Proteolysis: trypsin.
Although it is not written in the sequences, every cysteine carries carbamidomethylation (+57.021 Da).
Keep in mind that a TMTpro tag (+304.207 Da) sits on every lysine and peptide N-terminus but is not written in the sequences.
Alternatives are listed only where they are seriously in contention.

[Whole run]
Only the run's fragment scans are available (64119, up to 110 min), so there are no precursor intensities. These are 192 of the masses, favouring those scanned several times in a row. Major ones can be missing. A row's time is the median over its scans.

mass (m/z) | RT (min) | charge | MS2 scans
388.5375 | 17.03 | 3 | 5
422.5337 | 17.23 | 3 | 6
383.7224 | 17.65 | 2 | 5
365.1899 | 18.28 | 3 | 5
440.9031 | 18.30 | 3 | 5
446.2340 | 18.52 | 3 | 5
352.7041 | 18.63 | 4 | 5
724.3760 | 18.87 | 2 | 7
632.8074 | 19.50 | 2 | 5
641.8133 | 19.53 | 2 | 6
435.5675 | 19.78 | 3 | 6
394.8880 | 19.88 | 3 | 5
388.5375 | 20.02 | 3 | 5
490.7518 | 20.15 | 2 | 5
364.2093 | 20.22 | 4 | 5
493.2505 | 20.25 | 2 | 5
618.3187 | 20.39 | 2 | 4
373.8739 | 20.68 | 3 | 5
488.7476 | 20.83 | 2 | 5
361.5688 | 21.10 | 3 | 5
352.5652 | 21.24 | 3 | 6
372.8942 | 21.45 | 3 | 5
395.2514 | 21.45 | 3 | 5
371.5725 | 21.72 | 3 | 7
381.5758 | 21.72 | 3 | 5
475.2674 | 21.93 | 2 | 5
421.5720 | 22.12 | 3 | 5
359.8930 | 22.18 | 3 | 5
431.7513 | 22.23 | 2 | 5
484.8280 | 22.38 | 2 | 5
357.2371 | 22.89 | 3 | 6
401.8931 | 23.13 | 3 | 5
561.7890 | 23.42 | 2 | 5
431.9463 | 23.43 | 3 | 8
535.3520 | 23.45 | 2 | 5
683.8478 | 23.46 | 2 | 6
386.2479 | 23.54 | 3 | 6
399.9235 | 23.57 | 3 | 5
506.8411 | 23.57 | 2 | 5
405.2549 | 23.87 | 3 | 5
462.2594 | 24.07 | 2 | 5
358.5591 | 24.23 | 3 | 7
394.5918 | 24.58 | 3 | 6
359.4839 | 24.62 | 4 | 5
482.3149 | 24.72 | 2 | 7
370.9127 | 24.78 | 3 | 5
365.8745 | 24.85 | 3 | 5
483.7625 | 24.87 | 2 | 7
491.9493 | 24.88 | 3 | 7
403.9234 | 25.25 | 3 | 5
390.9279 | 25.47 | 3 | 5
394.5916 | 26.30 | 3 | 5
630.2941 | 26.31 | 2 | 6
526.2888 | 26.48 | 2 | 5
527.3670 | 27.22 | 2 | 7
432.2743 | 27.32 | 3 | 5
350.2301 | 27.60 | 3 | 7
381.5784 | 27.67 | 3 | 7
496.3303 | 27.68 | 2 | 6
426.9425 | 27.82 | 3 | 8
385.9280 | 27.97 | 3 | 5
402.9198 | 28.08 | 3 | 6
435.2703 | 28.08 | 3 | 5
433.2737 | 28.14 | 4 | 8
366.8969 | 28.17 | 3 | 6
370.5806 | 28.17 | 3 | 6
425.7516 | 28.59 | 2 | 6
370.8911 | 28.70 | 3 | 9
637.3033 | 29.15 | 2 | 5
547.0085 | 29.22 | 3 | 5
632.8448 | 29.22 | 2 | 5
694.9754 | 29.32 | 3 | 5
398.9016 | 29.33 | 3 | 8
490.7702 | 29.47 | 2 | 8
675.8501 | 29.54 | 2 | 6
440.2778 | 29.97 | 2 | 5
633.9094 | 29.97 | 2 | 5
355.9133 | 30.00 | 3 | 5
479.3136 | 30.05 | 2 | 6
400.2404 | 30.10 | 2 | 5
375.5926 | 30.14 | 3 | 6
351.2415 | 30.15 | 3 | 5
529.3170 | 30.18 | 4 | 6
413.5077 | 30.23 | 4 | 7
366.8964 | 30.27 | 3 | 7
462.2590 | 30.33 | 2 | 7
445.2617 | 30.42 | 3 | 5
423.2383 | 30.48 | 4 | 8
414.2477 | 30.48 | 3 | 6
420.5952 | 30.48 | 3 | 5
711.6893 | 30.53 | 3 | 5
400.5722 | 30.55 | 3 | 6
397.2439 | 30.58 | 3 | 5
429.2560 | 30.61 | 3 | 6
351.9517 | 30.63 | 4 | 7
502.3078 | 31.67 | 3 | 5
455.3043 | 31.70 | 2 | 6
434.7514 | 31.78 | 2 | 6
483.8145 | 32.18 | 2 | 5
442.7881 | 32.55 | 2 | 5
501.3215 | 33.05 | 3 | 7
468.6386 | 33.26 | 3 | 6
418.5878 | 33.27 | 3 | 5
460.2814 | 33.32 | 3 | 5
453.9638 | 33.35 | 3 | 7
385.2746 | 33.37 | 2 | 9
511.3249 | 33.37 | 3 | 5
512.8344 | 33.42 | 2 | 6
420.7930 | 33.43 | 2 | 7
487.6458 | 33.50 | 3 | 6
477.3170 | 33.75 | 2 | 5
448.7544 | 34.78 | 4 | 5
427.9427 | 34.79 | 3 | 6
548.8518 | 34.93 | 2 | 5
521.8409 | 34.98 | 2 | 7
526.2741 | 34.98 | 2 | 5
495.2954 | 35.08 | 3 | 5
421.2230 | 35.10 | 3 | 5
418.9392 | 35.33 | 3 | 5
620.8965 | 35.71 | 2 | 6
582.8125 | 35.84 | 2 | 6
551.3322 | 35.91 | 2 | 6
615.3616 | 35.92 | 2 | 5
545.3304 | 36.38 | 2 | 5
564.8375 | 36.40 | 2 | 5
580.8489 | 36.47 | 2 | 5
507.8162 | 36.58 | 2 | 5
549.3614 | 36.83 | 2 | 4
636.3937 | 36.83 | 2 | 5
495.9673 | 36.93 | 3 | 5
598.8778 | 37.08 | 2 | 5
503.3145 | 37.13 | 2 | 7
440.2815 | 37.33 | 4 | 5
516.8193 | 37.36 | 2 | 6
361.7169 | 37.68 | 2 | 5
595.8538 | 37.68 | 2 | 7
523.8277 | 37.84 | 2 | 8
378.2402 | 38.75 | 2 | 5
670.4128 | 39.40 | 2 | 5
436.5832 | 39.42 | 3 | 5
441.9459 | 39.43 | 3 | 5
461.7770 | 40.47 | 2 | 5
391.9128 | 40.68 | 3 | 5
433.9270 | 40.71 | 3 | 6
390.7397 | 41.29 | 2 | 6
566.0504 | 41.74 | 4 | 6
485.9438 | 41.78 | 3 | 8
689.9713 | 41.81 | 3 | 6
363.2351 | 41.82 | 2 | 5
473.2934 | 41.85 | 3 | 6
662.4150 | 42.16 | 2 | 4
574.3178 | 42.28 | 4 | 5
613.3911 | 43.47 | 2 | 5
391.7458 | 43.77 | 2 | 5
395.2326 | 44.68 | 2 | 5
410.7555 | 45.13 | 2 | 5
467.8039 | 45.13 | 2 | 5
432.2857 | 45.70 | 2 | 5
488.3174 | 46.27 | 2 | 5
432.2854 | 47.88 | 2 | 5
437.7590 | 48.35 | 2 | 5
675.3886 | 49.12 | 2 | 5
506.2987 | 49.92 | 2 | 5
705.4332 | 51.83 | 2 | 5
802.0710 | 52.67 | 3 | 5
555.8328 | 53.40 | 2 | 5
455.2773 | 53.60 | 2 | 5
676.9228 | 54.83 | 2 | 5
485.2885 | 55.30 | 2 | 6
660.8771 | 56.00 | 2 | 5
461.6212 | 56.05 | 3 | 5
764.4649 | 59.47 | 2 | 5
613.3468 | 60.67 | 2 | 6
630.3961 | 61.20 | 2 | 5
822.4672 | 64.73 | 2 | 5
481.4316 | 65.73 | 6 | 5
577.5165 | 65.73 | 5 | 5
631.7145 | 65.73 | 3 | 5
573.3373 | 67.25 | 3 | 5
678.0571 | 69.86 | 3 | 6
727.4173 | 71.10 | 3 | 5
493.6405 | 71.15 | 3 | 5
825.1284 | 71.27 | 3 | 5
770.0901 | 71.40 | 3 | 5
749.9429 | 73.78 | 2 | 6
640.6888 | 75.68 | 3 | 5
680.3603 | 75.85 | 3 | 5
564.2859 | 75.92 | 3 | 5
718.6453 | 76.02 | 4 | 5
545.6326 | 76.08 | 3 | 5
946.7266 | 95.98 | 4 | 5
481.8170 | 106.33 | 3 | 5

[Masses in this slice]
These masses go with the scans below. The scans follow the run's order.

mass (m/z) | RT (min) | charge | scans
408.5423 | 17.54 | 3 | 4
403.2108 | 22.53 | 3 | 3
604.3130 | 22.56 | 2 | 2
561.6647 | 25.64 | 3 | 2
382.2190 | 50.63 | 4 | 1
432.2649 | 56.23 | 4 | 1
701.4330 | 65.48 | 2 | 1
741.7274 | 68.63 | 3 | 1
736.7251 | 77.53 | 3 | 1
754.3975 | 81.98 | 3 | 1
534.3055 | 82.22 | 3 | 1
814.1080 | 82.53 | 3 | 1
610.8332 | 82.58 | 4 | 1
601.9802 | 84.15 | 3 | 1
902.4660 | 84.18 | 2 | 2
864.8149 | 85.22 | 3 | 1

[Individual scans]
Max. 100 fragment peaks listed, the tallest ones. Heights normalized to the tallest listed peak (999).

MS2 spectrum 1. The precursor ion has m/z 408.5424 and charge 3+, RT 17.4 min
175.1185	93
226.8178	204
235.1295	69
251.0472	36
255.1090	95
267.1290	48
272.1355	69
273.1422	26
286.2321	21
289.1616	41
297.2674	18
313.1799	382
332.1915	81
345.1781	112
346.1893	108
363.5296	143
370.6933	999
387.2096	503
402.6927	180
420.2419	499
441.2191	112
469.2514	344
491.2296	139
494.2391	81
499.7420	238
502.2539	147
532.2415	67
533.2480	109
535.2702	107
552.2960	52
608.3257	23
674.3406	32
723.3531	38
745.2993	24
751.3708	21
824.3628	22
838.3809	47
Call: DDRPM(ox)NR - 0.99
Assignments:
y6-CH4SO++ 370.6933
precursor-CH4SO+++ 387.2096
b1 420.2419
y5-CH4SO++ 313.1799
y4-CH4SO 469.2514
y6++ 402.6927
y5++ 345.1781
y4 533.2480
b3++ 346.1893
b2 535.2702
y1 175.1185
y4-CH4SO++ 235.1295
y2-NH3 272.1355
y4++ 267.1290
y2 289.1616
b3-NH3 674.3406

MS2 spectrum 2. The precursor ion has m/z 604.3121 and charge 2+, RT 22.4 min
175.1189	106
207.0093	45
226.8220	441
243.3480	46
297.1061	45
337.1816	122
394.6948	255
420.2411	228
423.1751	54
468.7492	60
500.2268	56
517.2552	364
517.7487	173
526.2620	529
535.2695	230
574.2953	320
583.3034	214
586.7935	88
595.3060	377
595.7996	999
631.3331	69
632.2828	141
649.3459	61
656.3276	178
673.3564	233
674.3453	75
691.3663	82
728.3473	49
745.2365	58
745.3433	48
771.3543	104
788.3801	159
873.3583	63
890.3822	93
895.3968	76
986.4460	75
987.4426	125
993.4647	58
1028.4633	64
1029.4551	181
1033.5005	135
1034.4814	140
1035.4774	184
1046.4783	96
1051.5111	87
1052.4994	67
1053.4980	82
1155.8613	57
Relative to scan 1, this peptide measures about 16.00 Da lighter. Shared peaks include scan 1's b1, b2 and y1. Shifted by that mass, divided by the ion's charge: that scan's y4 to 517.2552, y5++ to 337.1816, y6++ to 394.6948.
Call: DDRPMNR - 0.85 / another sequence or form - 0.15
Assignments:
precursor-NH3++ 595.7996
precursor-H2O++ 595.3060
y4 517.2552
y6++ 394.6948
y5 673.3564
b2 535.2695
b1 420.2411
y5-NH3 656.3276
y6 788.3801
b6 1033.5005
y5++ 337.1816
y1 175.1189
y6-NH3 771.3543
b3 691.3663
b3-NH3 674.3453
y4-NH3 500.2268

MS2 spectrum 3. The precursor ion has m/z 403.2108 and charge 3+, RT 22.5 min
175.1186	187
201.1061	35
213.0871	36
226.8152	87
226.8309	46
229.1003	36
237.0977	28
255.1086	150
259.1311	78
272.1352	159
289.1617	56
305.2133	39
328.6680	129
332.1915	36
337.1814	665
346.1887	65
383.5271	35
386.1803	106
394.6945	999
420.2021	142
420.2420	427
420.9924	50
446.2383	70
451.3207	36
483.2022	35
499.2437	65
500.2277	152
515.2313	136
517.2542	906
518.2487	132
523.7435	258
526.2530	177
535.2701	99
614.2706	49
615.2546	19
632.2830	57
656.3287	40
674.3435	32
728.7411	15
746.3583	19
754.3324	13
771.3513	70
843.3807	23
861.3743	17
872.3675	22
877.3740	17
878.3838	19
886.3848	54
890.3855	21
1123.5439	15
Same neutral mass as scan 2, in a different charge state and at about the same time. Shared peaks include scan 2's b1, b2, y1, y4, y5++ and y6++.
Call: DDRPMNR - 0.99
Assignments:
y6++ 394.6945
y4 517.2542
y5++ 337.1814
b1 420.2420
y1 175.1186
y2-NH3 272.1352
y4-NH3 500.2277
y3 420.2021
y5-NH3++ 328.6680
y6-NH3++ 386.1803
b2 535.2701
y4++ 259.1311
y6-NH3 771.3513
b3++ 346.1887
y4-H2O 499.2437
y2 289.1617
y5-NH3 656.3287
whole tag 305.2133
int. PM 229.1003
int. PM-CO 201.1061
b3-NH3 674.3435

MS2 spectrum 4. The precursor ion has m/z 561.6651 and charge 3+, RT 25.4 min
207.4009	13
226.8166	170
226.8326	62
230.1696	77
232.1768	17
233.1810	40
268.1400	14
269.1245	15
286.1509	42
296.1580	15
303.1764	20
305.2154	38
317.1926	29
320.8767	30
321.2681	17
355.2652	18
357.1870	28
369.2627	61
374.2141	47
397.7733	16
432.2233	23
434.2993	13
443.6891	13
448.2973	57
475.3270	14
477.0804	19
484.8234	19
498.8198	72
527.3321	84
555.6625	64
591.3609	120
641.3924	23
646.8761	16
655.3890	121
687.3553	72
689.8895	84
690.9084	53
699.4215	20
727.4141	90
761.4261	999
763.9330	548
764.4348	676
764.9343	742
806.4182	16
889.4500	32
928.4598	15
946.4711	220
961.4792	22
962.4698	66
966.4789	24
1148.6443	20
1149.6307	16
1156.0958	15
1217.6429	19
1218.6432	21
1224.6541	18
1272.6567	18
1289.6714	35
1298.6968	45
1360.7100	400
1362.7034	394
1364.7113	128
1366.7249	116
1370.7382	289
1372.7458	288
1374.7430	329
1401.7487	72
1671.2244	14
Call: KGTTGQQAQR - 0.99
Assignments:
y9 946.4711
b7++ 655.3890
b6++ 591.3609
b5++ 527.3321
b4++ 498.8198
y6 687.3553
precursor-H2O+++ 555.6625
b1++ 369.2627
b3++ 448.2973
b8++ 690.9084
y3 374.2141
y2-NH3 286.1509
whole tag 305.2154
y8 889.4500
y3-NH3 357.1870
y2 303.1764
b7-NH3++ 646.8761
b2++ 397.7733
y9-H2O 928.4598

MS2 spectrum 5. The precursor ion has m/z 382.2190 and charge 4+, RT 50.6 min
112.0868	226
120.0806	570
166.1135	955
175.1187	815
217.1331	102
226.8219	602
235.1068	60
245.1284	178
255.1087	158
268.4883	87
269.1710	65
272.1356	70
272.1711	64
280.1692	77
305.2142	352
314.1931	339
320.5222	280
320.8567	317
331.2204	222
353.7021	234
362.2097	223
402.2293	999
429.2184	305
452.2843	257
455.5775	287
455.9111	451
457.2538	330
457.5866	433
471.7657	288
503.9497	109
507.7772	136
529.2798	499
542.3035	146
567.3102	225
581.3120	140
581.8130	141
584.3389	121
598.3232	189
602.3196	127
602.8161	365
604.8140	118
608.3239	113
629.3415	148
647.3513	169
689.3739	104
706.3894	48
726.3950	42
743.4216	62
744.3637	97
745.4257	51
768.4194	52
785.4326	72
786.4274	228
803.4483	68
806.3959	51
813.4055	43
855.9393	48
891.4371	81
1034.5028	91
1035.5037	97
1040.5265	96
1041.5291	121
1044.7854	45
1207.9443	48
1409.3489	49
Call: FDRPFIDRR - 0.99
Assignments:
y6++ 402.2293
y2++ 166.1135
y1 175.1187
F immonium 120.0806
y8-NH3++ 529.2798
whole tag 305.2142
y2-NH3 314.1931
y7+++ M+1 320.8567
y3-NH3 429.2184
y7-NH3++ 471.7657
y7+++ 320.5222
b1 452.2843
y5++ 353.7021
y6-NH3 786.4274
R-NH3 immonium 112.0868
b2 567.3102
b3++ 362.2097
y2 331.2204
b7++ 598.3232
int. PF 245.1284
int. PFIDR 629.3415
y4-NH3 542.3035
y5-NH3 689.3739
int. PF-CO 217.1331
y6+++ 268.4883
y4++ 280.1692
y6-H2O 785.4326
int. DR 272.1356
y6 803.4483
y5 706.3894

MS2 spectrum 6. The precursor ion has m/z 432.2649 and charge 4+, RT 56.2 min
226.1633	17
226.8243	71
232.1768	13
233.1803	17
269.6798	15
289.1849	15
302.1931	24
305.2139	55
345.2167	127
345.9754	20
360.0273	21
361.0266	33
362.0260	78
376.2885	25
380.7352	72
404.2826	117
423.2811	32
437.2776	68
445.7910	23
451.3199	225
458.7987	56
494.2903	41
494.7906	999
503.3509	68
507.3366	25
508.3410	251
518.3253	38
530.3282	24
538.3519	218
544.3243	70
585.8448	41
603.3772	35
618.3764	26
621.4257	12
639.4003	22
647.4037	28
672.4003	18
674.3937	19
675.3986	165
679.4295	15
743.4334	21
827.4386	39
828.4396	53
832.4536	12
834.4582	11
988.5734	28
Call: RIDAIDVTSK - 0.99
Assignments:
b6++ 494.7906
y1 451.3199
y2 538.3519
b3++ 345.2167
b4++ 380.7352
b7++ 544.3243
b5++ 437.2776
whole tag 305.2139
b8-H2O++ 585.8448
b6 988.5734
y3 639.4003
b4-NH3 743.4334
b3-NH3 672.4003
y1++ 226.1633
y2++ 269.6798

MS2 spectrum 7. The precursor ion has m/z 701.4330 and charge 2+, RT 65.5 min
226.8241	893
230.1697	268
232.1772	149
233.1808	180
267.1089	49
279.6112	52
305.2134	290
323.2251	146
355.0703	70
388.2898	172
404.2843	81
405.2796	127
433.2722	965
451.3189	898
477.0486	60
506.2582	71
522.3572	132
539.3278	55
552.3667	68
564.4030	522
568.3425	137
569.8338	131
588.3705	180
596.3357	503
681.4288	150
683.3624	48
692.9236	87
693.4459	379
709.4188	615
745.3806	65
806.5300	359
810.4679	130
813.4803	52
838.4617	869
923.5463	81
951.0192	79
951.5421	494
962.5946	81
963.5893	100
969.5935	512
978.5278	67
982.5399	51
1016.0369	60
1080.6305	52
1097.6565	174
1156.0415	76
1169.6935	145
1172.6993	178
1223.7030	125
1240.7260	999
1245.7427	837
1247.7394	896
Call: AGYLELK - 0.98
Assignments:
b2 433.2722
y1 451.3189
b5 838.4617
b4 709.4188
y2 564.4030
y5 969.5935
b3 596.3357
b6 951.5421
y3 693.4459
y4 806.5300
whole tag 305.2134
a4 681.4288
a3 568.3425
a5 810.4679
a2 405.2796
precursor-NH3++ 692.9236
a6 923.5463

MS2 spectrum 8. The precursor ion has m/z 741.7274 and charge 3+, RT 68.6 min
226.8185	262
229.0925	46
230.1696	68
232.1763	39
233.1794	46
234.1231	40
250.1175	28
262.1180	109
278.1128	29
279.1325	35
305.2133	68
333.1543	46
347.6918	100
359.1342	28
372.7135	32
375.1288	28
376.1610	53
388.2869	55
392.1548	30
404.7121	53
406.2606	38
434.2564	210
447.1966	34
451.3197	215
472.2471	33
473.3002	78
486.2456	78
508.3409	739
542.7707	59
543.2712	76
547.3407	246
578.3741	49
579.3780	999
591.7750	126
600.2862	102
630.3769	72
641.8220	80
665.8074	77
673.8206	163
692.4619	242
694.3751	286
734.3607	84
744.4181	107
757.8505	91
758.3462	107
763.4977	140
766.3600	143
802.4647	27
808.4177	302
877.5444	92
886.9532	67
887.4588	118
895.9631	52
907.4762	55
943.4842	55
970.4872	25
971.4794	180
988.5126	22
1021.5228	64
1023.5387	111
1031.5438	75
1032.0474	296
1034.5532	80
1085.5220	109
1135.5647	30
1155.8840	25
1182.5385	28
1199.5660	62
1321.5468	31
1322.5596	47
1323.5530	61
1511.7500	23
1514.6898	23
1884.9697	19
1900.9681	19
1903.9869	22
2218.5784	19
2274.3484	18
Call: ELM(ox)NYNNFNAIAGK - 0.99
Assignments:
y3 579.3780
y2 508.3409
b4 808.4177
b3 694.3751
b2 547.3407
y4 692.4619
y1 451.3197
b1 434.2564
b5 971.4794
y5 763.4977
y13-NH3++ M+1 887.4588
int. NF 262.1180
b6 1085.5220
b4-CH4SO 744.4181
y6 877.5444
b3-CH4SO 630.3769
whole tag 305.2133
y13-NH3++ 886.9532
b6-CH4SO 1021.5228
b7 1199.5660
a5 943.4842
int. NNF 376.1610
int. NN 229.0925
int. FNA 333.1543
int. NF-CO 234.1231
a1 406.2606
int. NFNA 447.1966
b7-CH4SO 1135.5647
int. NYN 392.1548
int. NY 278.1128
b7-NH3 1182.5385
int. NY-CO 250.1175
b10-NH3 1514.6898

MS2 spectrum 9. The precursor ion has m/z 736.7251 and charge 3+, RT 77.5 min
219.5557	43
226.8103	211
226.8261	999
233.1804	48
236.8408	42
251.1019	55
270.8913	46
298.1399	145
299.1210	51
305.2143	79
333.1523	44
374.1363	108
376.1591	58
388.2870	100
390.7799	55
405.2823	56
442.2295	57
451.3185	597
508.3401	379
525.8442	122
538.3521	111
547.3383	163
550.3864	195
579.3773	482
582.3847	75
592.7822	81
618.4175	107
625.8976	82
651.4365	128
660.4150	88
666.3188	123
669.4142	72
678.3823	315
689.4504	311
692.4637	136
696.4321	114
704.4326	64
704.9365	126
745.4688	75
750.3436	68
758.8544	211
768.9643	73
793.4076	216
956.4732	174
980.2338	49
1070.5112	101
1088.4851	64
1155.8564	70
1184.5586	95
Compared with scan 8, the neutral mass is about 15.01 Da lighter. The peaks in common include that scan's b2, y1, y2, y3 and y4. Moved by the same mass: scan 8's b4 to 793.4076, b5 to 956.4732, b6 to 1070.5112, b7 to 1184.5586.
Call: ELMN(deam)YNNFNAIAGK - 0.99
Assignments:
y1 451.3185
y3 579.3773
y2 508.3401
b3 678.3823
b4 793.4076
b5 956.4732
b2 547.3383
y4 692.4637
b6 1070.5112
b7 1184.5586
whole tag 305.2143
int. NNF 376.1591
int. FNA 333.1523

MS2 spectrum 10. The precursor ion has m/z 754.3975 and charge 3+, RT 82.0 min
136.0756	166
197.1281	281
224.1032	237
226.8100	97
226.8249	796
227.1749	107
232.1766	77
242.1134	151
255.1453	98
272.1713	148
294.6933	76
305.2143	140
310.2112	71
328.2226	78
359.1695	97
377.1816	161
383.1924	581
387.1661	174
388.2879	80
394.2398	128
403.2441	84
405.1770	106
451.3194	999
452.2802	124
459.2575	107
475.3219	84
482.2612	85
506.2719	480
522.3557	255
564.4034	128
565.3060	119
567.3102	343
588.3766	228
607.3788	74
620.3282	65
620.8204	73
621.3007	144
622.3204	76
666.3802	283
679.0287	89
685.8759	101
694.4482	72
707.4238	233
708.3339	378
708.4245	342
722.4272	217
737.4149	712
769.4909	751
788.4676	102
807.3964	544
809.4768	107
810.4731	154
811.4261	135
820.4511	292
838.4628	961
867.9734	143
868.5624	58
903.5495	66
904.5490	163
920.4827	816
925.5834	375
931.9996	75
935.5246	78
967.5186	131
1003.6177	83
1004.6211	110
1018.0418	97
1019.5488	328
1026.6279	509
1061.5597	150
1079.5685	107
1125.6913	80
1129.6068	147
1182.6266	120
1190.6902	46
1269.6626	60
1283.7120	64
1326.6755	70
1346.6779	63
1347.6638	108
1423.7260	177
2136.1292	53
Call: FDVATPGSYVIVSDAYPR - 0.99
Assignments:
b5 838.4628
y8 920.4827
b4 737.4149
y7 807.3964
y4 506.2719
y6 708.3339
b2 567.3102
y9 1019.5488
b5-H2O 820.4511
b3 666.3802
int. PGS-H2O 224.1032
y13 1423.7260
Y immonium 136.0756
a5 810.4731
int. PGS 242.1134
b8-H2O 1061.5597
y2 272.1713
y5 621.3007
whole tag 305.2143
b1 452.2802
y10 1182.6266
b8 1079.5685
int. PGSY 405.1770
y2-NH3 255.1453
b6 935.5246
y12 1326.6755
y11 1269.6626

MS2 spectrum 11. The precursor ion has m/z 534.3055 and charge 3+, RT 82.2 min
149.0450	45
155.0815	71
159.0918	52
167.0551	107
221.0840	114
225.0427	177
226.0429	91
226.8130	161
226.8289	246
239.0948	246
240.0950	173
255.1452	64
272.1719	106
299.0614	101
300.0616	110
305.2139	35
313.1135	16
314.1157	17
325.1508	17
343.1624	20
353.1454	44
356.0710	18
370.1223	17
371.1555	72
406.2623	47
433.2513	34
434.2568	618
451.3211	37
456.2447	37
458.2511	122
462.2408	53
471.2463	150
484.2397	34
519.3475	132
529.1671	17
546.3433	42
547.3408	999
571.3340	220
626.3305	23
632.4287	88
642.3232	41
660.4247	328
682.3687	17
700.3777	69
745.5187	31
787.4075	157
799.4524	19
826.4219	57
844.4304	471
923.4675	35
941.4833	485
Call: ELIPGSELWPR - 0.99
Assignments:
b2 547.3408
b1 434.2568
y8 941.4833
y7 844.4304
b3 660.4247
y4 571.3340
y6 787.4075
y8++ 471.2463
a2 519.3475
y3 458.2511
y2 272.1719
a3 632.4287
int. PGSE 371.1555
int. PG 155.0815
y5 700.3777
y2-NH3 255.1452
y7-H2O 826.4219
y8-H2O++ 462.2408
W immonium 159.0918
a1 406.2623
whole tag 305.2139
y8-H2O 923.4675
int. PGSEL 484.2397
y5-H2O 682.3687

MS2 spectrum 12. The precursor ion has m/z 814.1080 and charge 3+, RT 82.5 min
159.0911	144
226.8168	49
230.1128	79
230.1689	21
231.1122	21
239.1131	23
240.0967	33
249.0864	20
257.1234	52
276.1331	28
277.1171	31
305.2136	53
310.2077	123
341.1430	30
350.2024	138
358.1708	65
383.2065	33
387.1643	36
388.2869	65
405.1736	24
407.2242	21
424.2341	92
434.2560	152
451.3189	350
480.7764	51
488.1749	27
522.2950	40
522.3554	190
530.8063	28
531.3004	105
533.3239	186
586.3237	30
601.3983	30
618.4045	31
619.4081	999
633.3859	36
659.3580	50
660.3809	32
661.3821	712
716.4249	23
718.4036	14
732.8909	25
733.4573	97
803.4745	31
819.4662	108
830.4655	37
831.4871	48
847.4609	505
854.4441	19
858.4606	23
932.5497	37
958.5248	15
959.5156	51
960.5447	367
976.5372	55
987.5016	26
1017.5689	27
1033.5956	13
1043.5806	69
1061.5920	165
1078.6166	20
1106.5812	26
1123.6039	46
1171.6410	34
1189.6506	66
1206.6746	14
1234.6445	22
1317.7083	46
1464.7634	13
Call: EVQWLTQQFENNPAK - 0.99
Assignments:
y3 619.4081
b3 661.3821
b4 847.4609
b5 960.5447
y1 451.3189
y2 522.3554
b2 533.3239
b6 1061.5920
b1 434.2560
W immonium 159.0911
y3++ 310.2077
a4 819.4662
y4 733.4573
int. TQ 230.1128
b6-H2O 1043.5806
b7 1189.6506
int. TQQ 358.1708
y6 976.5372
whole tag 305.2136
int. QQ 257.1234
y6-NH3 959.5156
b8 1317.7083
y7 1123.6039
y5-NH3 830.4655
a5 932.5497
int. QFE-H2O 387.1643
a3 633.3859
b7-H2O 1171.6410
int. FE 277.1171
y3-H2O 601.3983
int. QF 276.1331
y7-NH3 1106.5812
int. QFE 405.1736
y4-NH3 716.4249
y8-NH3 1234.6445
y6-H2O 958.5248
b9 1464.7634
a6 1033.5956

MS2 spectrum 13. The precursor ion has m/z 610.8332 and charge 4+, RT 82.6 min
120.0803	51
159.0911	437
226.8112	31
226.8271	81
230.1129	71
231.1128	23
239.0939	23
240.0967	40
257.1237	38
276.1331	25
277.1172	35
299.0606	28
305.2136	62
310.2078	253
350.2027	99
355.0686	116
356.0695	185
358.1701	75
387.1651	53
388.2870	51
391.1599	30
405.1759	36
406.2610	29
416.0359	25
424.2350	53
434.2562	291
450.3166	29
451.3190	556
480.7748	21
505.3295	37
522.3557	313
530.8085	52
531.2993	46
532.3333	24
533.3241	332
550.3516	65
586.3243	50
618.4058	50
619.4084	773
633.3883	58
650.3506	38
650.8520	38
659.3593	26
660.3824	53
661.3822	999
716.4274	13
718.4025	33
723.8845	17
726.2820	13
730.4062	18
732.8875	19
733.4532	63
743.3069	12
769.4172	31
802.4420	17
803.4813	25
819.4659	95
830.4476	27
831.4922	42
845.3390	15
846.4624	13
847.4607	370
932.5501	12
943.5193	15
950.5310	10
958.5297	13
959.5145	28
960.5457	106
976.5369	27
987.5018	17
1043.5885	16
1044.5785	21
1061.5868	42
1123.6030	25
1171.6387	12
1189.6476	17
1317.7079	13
Same neutral mass as scan 12, in a different charge state and at about the same time. The peaks in common include scan 12's b8, y1, y2, y3, y3++, y4, y6 and y7.
Call: EVQWLTQQFENNPAK - 0.99
Assignments:
b3 661.3822
y3 619.4084
y1 451.3190
W immonium 159.0911
b4 847.4607
b2 533.3241
y2 522.3557
b1 434.2562
y3++ 310.2078
b5 960.5457
a4 819.4659
int. TQQ 358.1701
int. TQ 230.1129
y4 733.4532
whole tag 305.2136
a3 633.3883
int. QFE-H2O 387.1651
F immonium 120.0803
b6 1061.5868
int. QQ 257.1237
a2 505.3295
int. QFE 405.1759
int. FE 277.1172
int. FEN 391.1599
a1 406.2610
y6-NH3 959.5145
y6 976.5369
y7 1123.6030
int. QF 276.1331
b7 1189.6476
b6-H2O 1043.5885
b5-NH3 943.5193
b8 1317.7079
y6-H2O 958.5297
y4-NH3 716.4274
a5 932.5501
b7-H2O 1171.6387

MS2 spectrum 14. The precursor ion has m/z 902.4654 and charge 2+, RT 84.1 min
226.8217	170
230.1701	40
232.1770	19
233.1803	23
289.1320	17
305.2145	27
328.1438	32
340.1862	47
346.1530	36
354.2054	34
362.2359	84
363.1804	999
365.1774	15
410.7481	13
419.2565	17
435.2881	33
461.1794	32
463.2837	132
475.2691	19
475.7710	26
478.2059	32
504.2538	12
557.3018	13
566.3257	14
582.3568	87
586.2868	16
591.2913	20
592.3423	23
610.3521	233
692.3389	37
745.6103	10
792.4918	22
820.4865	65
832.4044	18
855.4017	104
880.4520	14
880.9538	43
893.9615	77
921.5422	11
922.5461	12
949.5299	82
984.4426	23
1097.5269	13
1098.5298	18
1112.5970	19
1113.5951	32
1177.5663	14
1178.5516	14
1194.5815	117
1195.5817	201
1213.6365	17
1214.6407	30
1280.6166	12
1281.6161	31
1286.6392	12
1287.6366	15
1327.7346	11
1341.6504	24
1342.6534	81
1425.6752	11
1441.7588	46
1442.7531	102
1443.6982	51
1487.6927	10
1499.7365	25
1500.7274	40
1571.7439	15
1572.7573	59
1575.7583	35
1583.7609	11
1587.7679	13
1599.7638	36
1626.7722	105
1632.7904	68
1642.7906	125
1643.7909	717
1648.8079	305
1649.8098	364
Call: GTFPLEYTLDGMR - 0.99
Assignments:
y3 363.1804
b3 610.3521
b2 463.2837
y10 1194.5815
y7 855.4017
a3 582.3568
b1 362.2359
b6 949.5299
precursor-NH3++ 893.9615
b5 820.4865
int. PLE 340.1862
b10 1441.7588
y6 692.3389
y3-NH3 346.1530
a2 435.2881
y4-NH3 461.1794
y4 478.2059
whole tag 305.2145
y11 1341.6504
y8 984.4426
b3-H2O 592.3423
a5 792.4918
y5 591.2913
b7 1112.5970
y9 M+1 1098.5298
b8 1213.6365
y2-NH3 289.1320
y9 1097.5269
y12-NH3 1425.6752

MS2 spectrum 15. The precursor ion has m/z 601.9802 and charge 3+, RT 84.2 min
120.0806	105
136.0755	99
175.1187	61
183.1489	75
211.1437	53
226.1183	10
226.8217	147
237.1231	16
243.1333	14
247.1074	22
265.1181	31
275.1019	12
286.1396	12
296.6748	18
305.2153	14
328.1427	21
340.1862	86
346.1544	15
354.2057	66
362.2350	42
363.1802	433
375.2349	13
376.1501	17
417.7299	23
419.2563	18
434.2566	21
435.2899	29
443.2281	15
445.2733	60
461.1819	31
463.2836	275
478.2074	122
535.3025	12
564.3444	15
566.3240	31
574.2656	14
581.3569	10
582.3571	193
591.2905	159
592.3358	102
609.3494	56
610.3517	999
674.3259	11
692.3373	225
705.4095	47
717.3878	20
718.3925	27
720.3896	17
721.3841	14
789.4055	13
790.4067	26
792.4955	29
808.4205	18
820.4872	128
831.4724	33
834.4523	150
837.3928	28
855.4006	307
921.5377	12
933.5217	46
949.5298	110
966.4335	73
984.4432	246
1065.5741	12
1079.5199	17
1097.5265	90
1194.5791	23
Same neutral mass as scan 14, at another charge and at about the same time. The peaks in common include that scan's y3, y4, y5, y6, y7, y8, y9 and y10.
Call: GTFPLEYTLDGMR - 0.99
Assignments:
b3 610.3517
y3 363.1802
y7 855.4006
b2 463.2836
y8 984.4432
y6 692.3373
a3 582.3571
y5 591.2905
b5 820.4872
y4 478.2074
b6 949.5298
F immonium 120.0806
b3-H2O 592.3358
Y immonium 136.0755
y9 1097.5265
int. PLE 340.1862
int. PL-CO 183.1489
y8-H2O 966.4335
y1 175.1187
b2-H2O 445.2733
int. PL 211.1437
b1 362.2350
int. YT 265.1181
y4-NH3 461.1819
a2 435.2899
a5 792.4955
y7-H2O 837.3928
y10 1194.5791
int. YT-H2O 247.1074
y9-H2O 1079.5199
int. YT-CO 237.1231
y3-NH3 346.1544
y5-NH3 574.2656
int. LE 243.1333
whole tag 305.2153
a6 921.5377
int. LDG 286.1396
y6-H2O 674.3259

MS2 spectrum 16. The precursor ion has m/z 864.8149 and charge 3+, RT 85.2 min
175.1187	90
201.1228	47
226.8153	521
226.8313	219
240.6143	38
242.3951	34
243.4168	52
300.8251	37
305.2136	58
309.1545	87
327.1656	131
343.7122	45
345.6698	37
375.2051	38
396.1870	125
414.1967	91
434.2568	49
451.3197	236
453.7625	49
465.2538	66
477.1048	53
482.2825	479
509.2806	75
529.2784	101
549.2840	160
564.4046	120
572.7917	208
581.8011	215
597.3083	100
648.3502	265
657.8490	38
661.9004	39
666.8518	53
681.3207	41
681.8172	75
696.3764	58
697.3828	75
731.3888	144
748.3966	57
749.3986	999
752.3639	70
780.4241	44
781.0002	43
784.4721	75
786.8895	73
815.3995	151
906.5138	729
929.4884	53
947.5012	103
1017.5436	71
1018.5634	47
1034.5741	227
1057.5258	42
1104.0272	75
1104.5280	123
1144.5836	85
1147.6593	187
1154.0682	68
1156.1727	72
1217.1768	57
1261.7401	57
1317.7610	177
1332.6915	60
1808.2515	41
Call: EDVTPTQSLGLLQPLVDHGIR - 0.99
Assignments:
b4 749.3986
y8 906.5138
y4 482.2825
b3 648.3502
y9 1034.5741
y10 1147.6593
y12 1317.7610
b2 549.2840
b4-H2O 731.3888
int. PTQ 327.1656
b6 947.5012
y5 597.3083
int. PTQS 414.1967
y1 175.1187
int. PTQ-H2O 309.1545
b8-H2O 1144.5836
y9-NH3++ 509.2806
y9-NH3 1017.5436
y4-NH3 465.2538
b10 1332.6915
whole tag 305.2136
y6 696.3764
b6-H2O 929.4884
y8++ 453.7625
b1 434.2568
int. VT 201.1228

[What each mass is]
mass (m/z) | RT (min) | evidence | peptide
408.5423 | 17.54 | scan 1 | DDRPM(ox)NR
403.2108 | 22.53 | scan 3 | DDRPMNR
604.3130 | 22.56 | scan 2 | DDRPMNR
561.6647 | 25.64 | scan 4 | KGTTGQQAQR
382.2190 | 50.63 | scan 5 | FDRPFIDRR
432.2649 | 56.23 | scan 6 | RIDAIDVTSK
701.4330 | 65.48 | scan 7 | AGYLELK
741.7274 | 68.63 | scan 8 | ELM(ox)NYNNFNAIAGK
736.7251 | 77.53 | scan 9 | ELMN(deam)YNNFNAIAGK
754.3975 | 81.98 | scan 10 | FDVATPGSYVIVSDAYPR
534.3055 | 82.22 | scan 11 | ELIPGSELWPR
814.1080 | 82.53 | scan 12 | EVQWLTQQFENNPAK
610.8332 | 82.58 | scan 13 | EVQWLTQQFENNPAK
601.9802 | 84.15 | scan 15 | GTFPLEYTLDGMR
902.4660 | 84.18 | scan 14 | GTFPLEYTLDGMR
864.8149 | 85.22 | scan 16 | EDVTPTQSLGLLQPLVDHGIR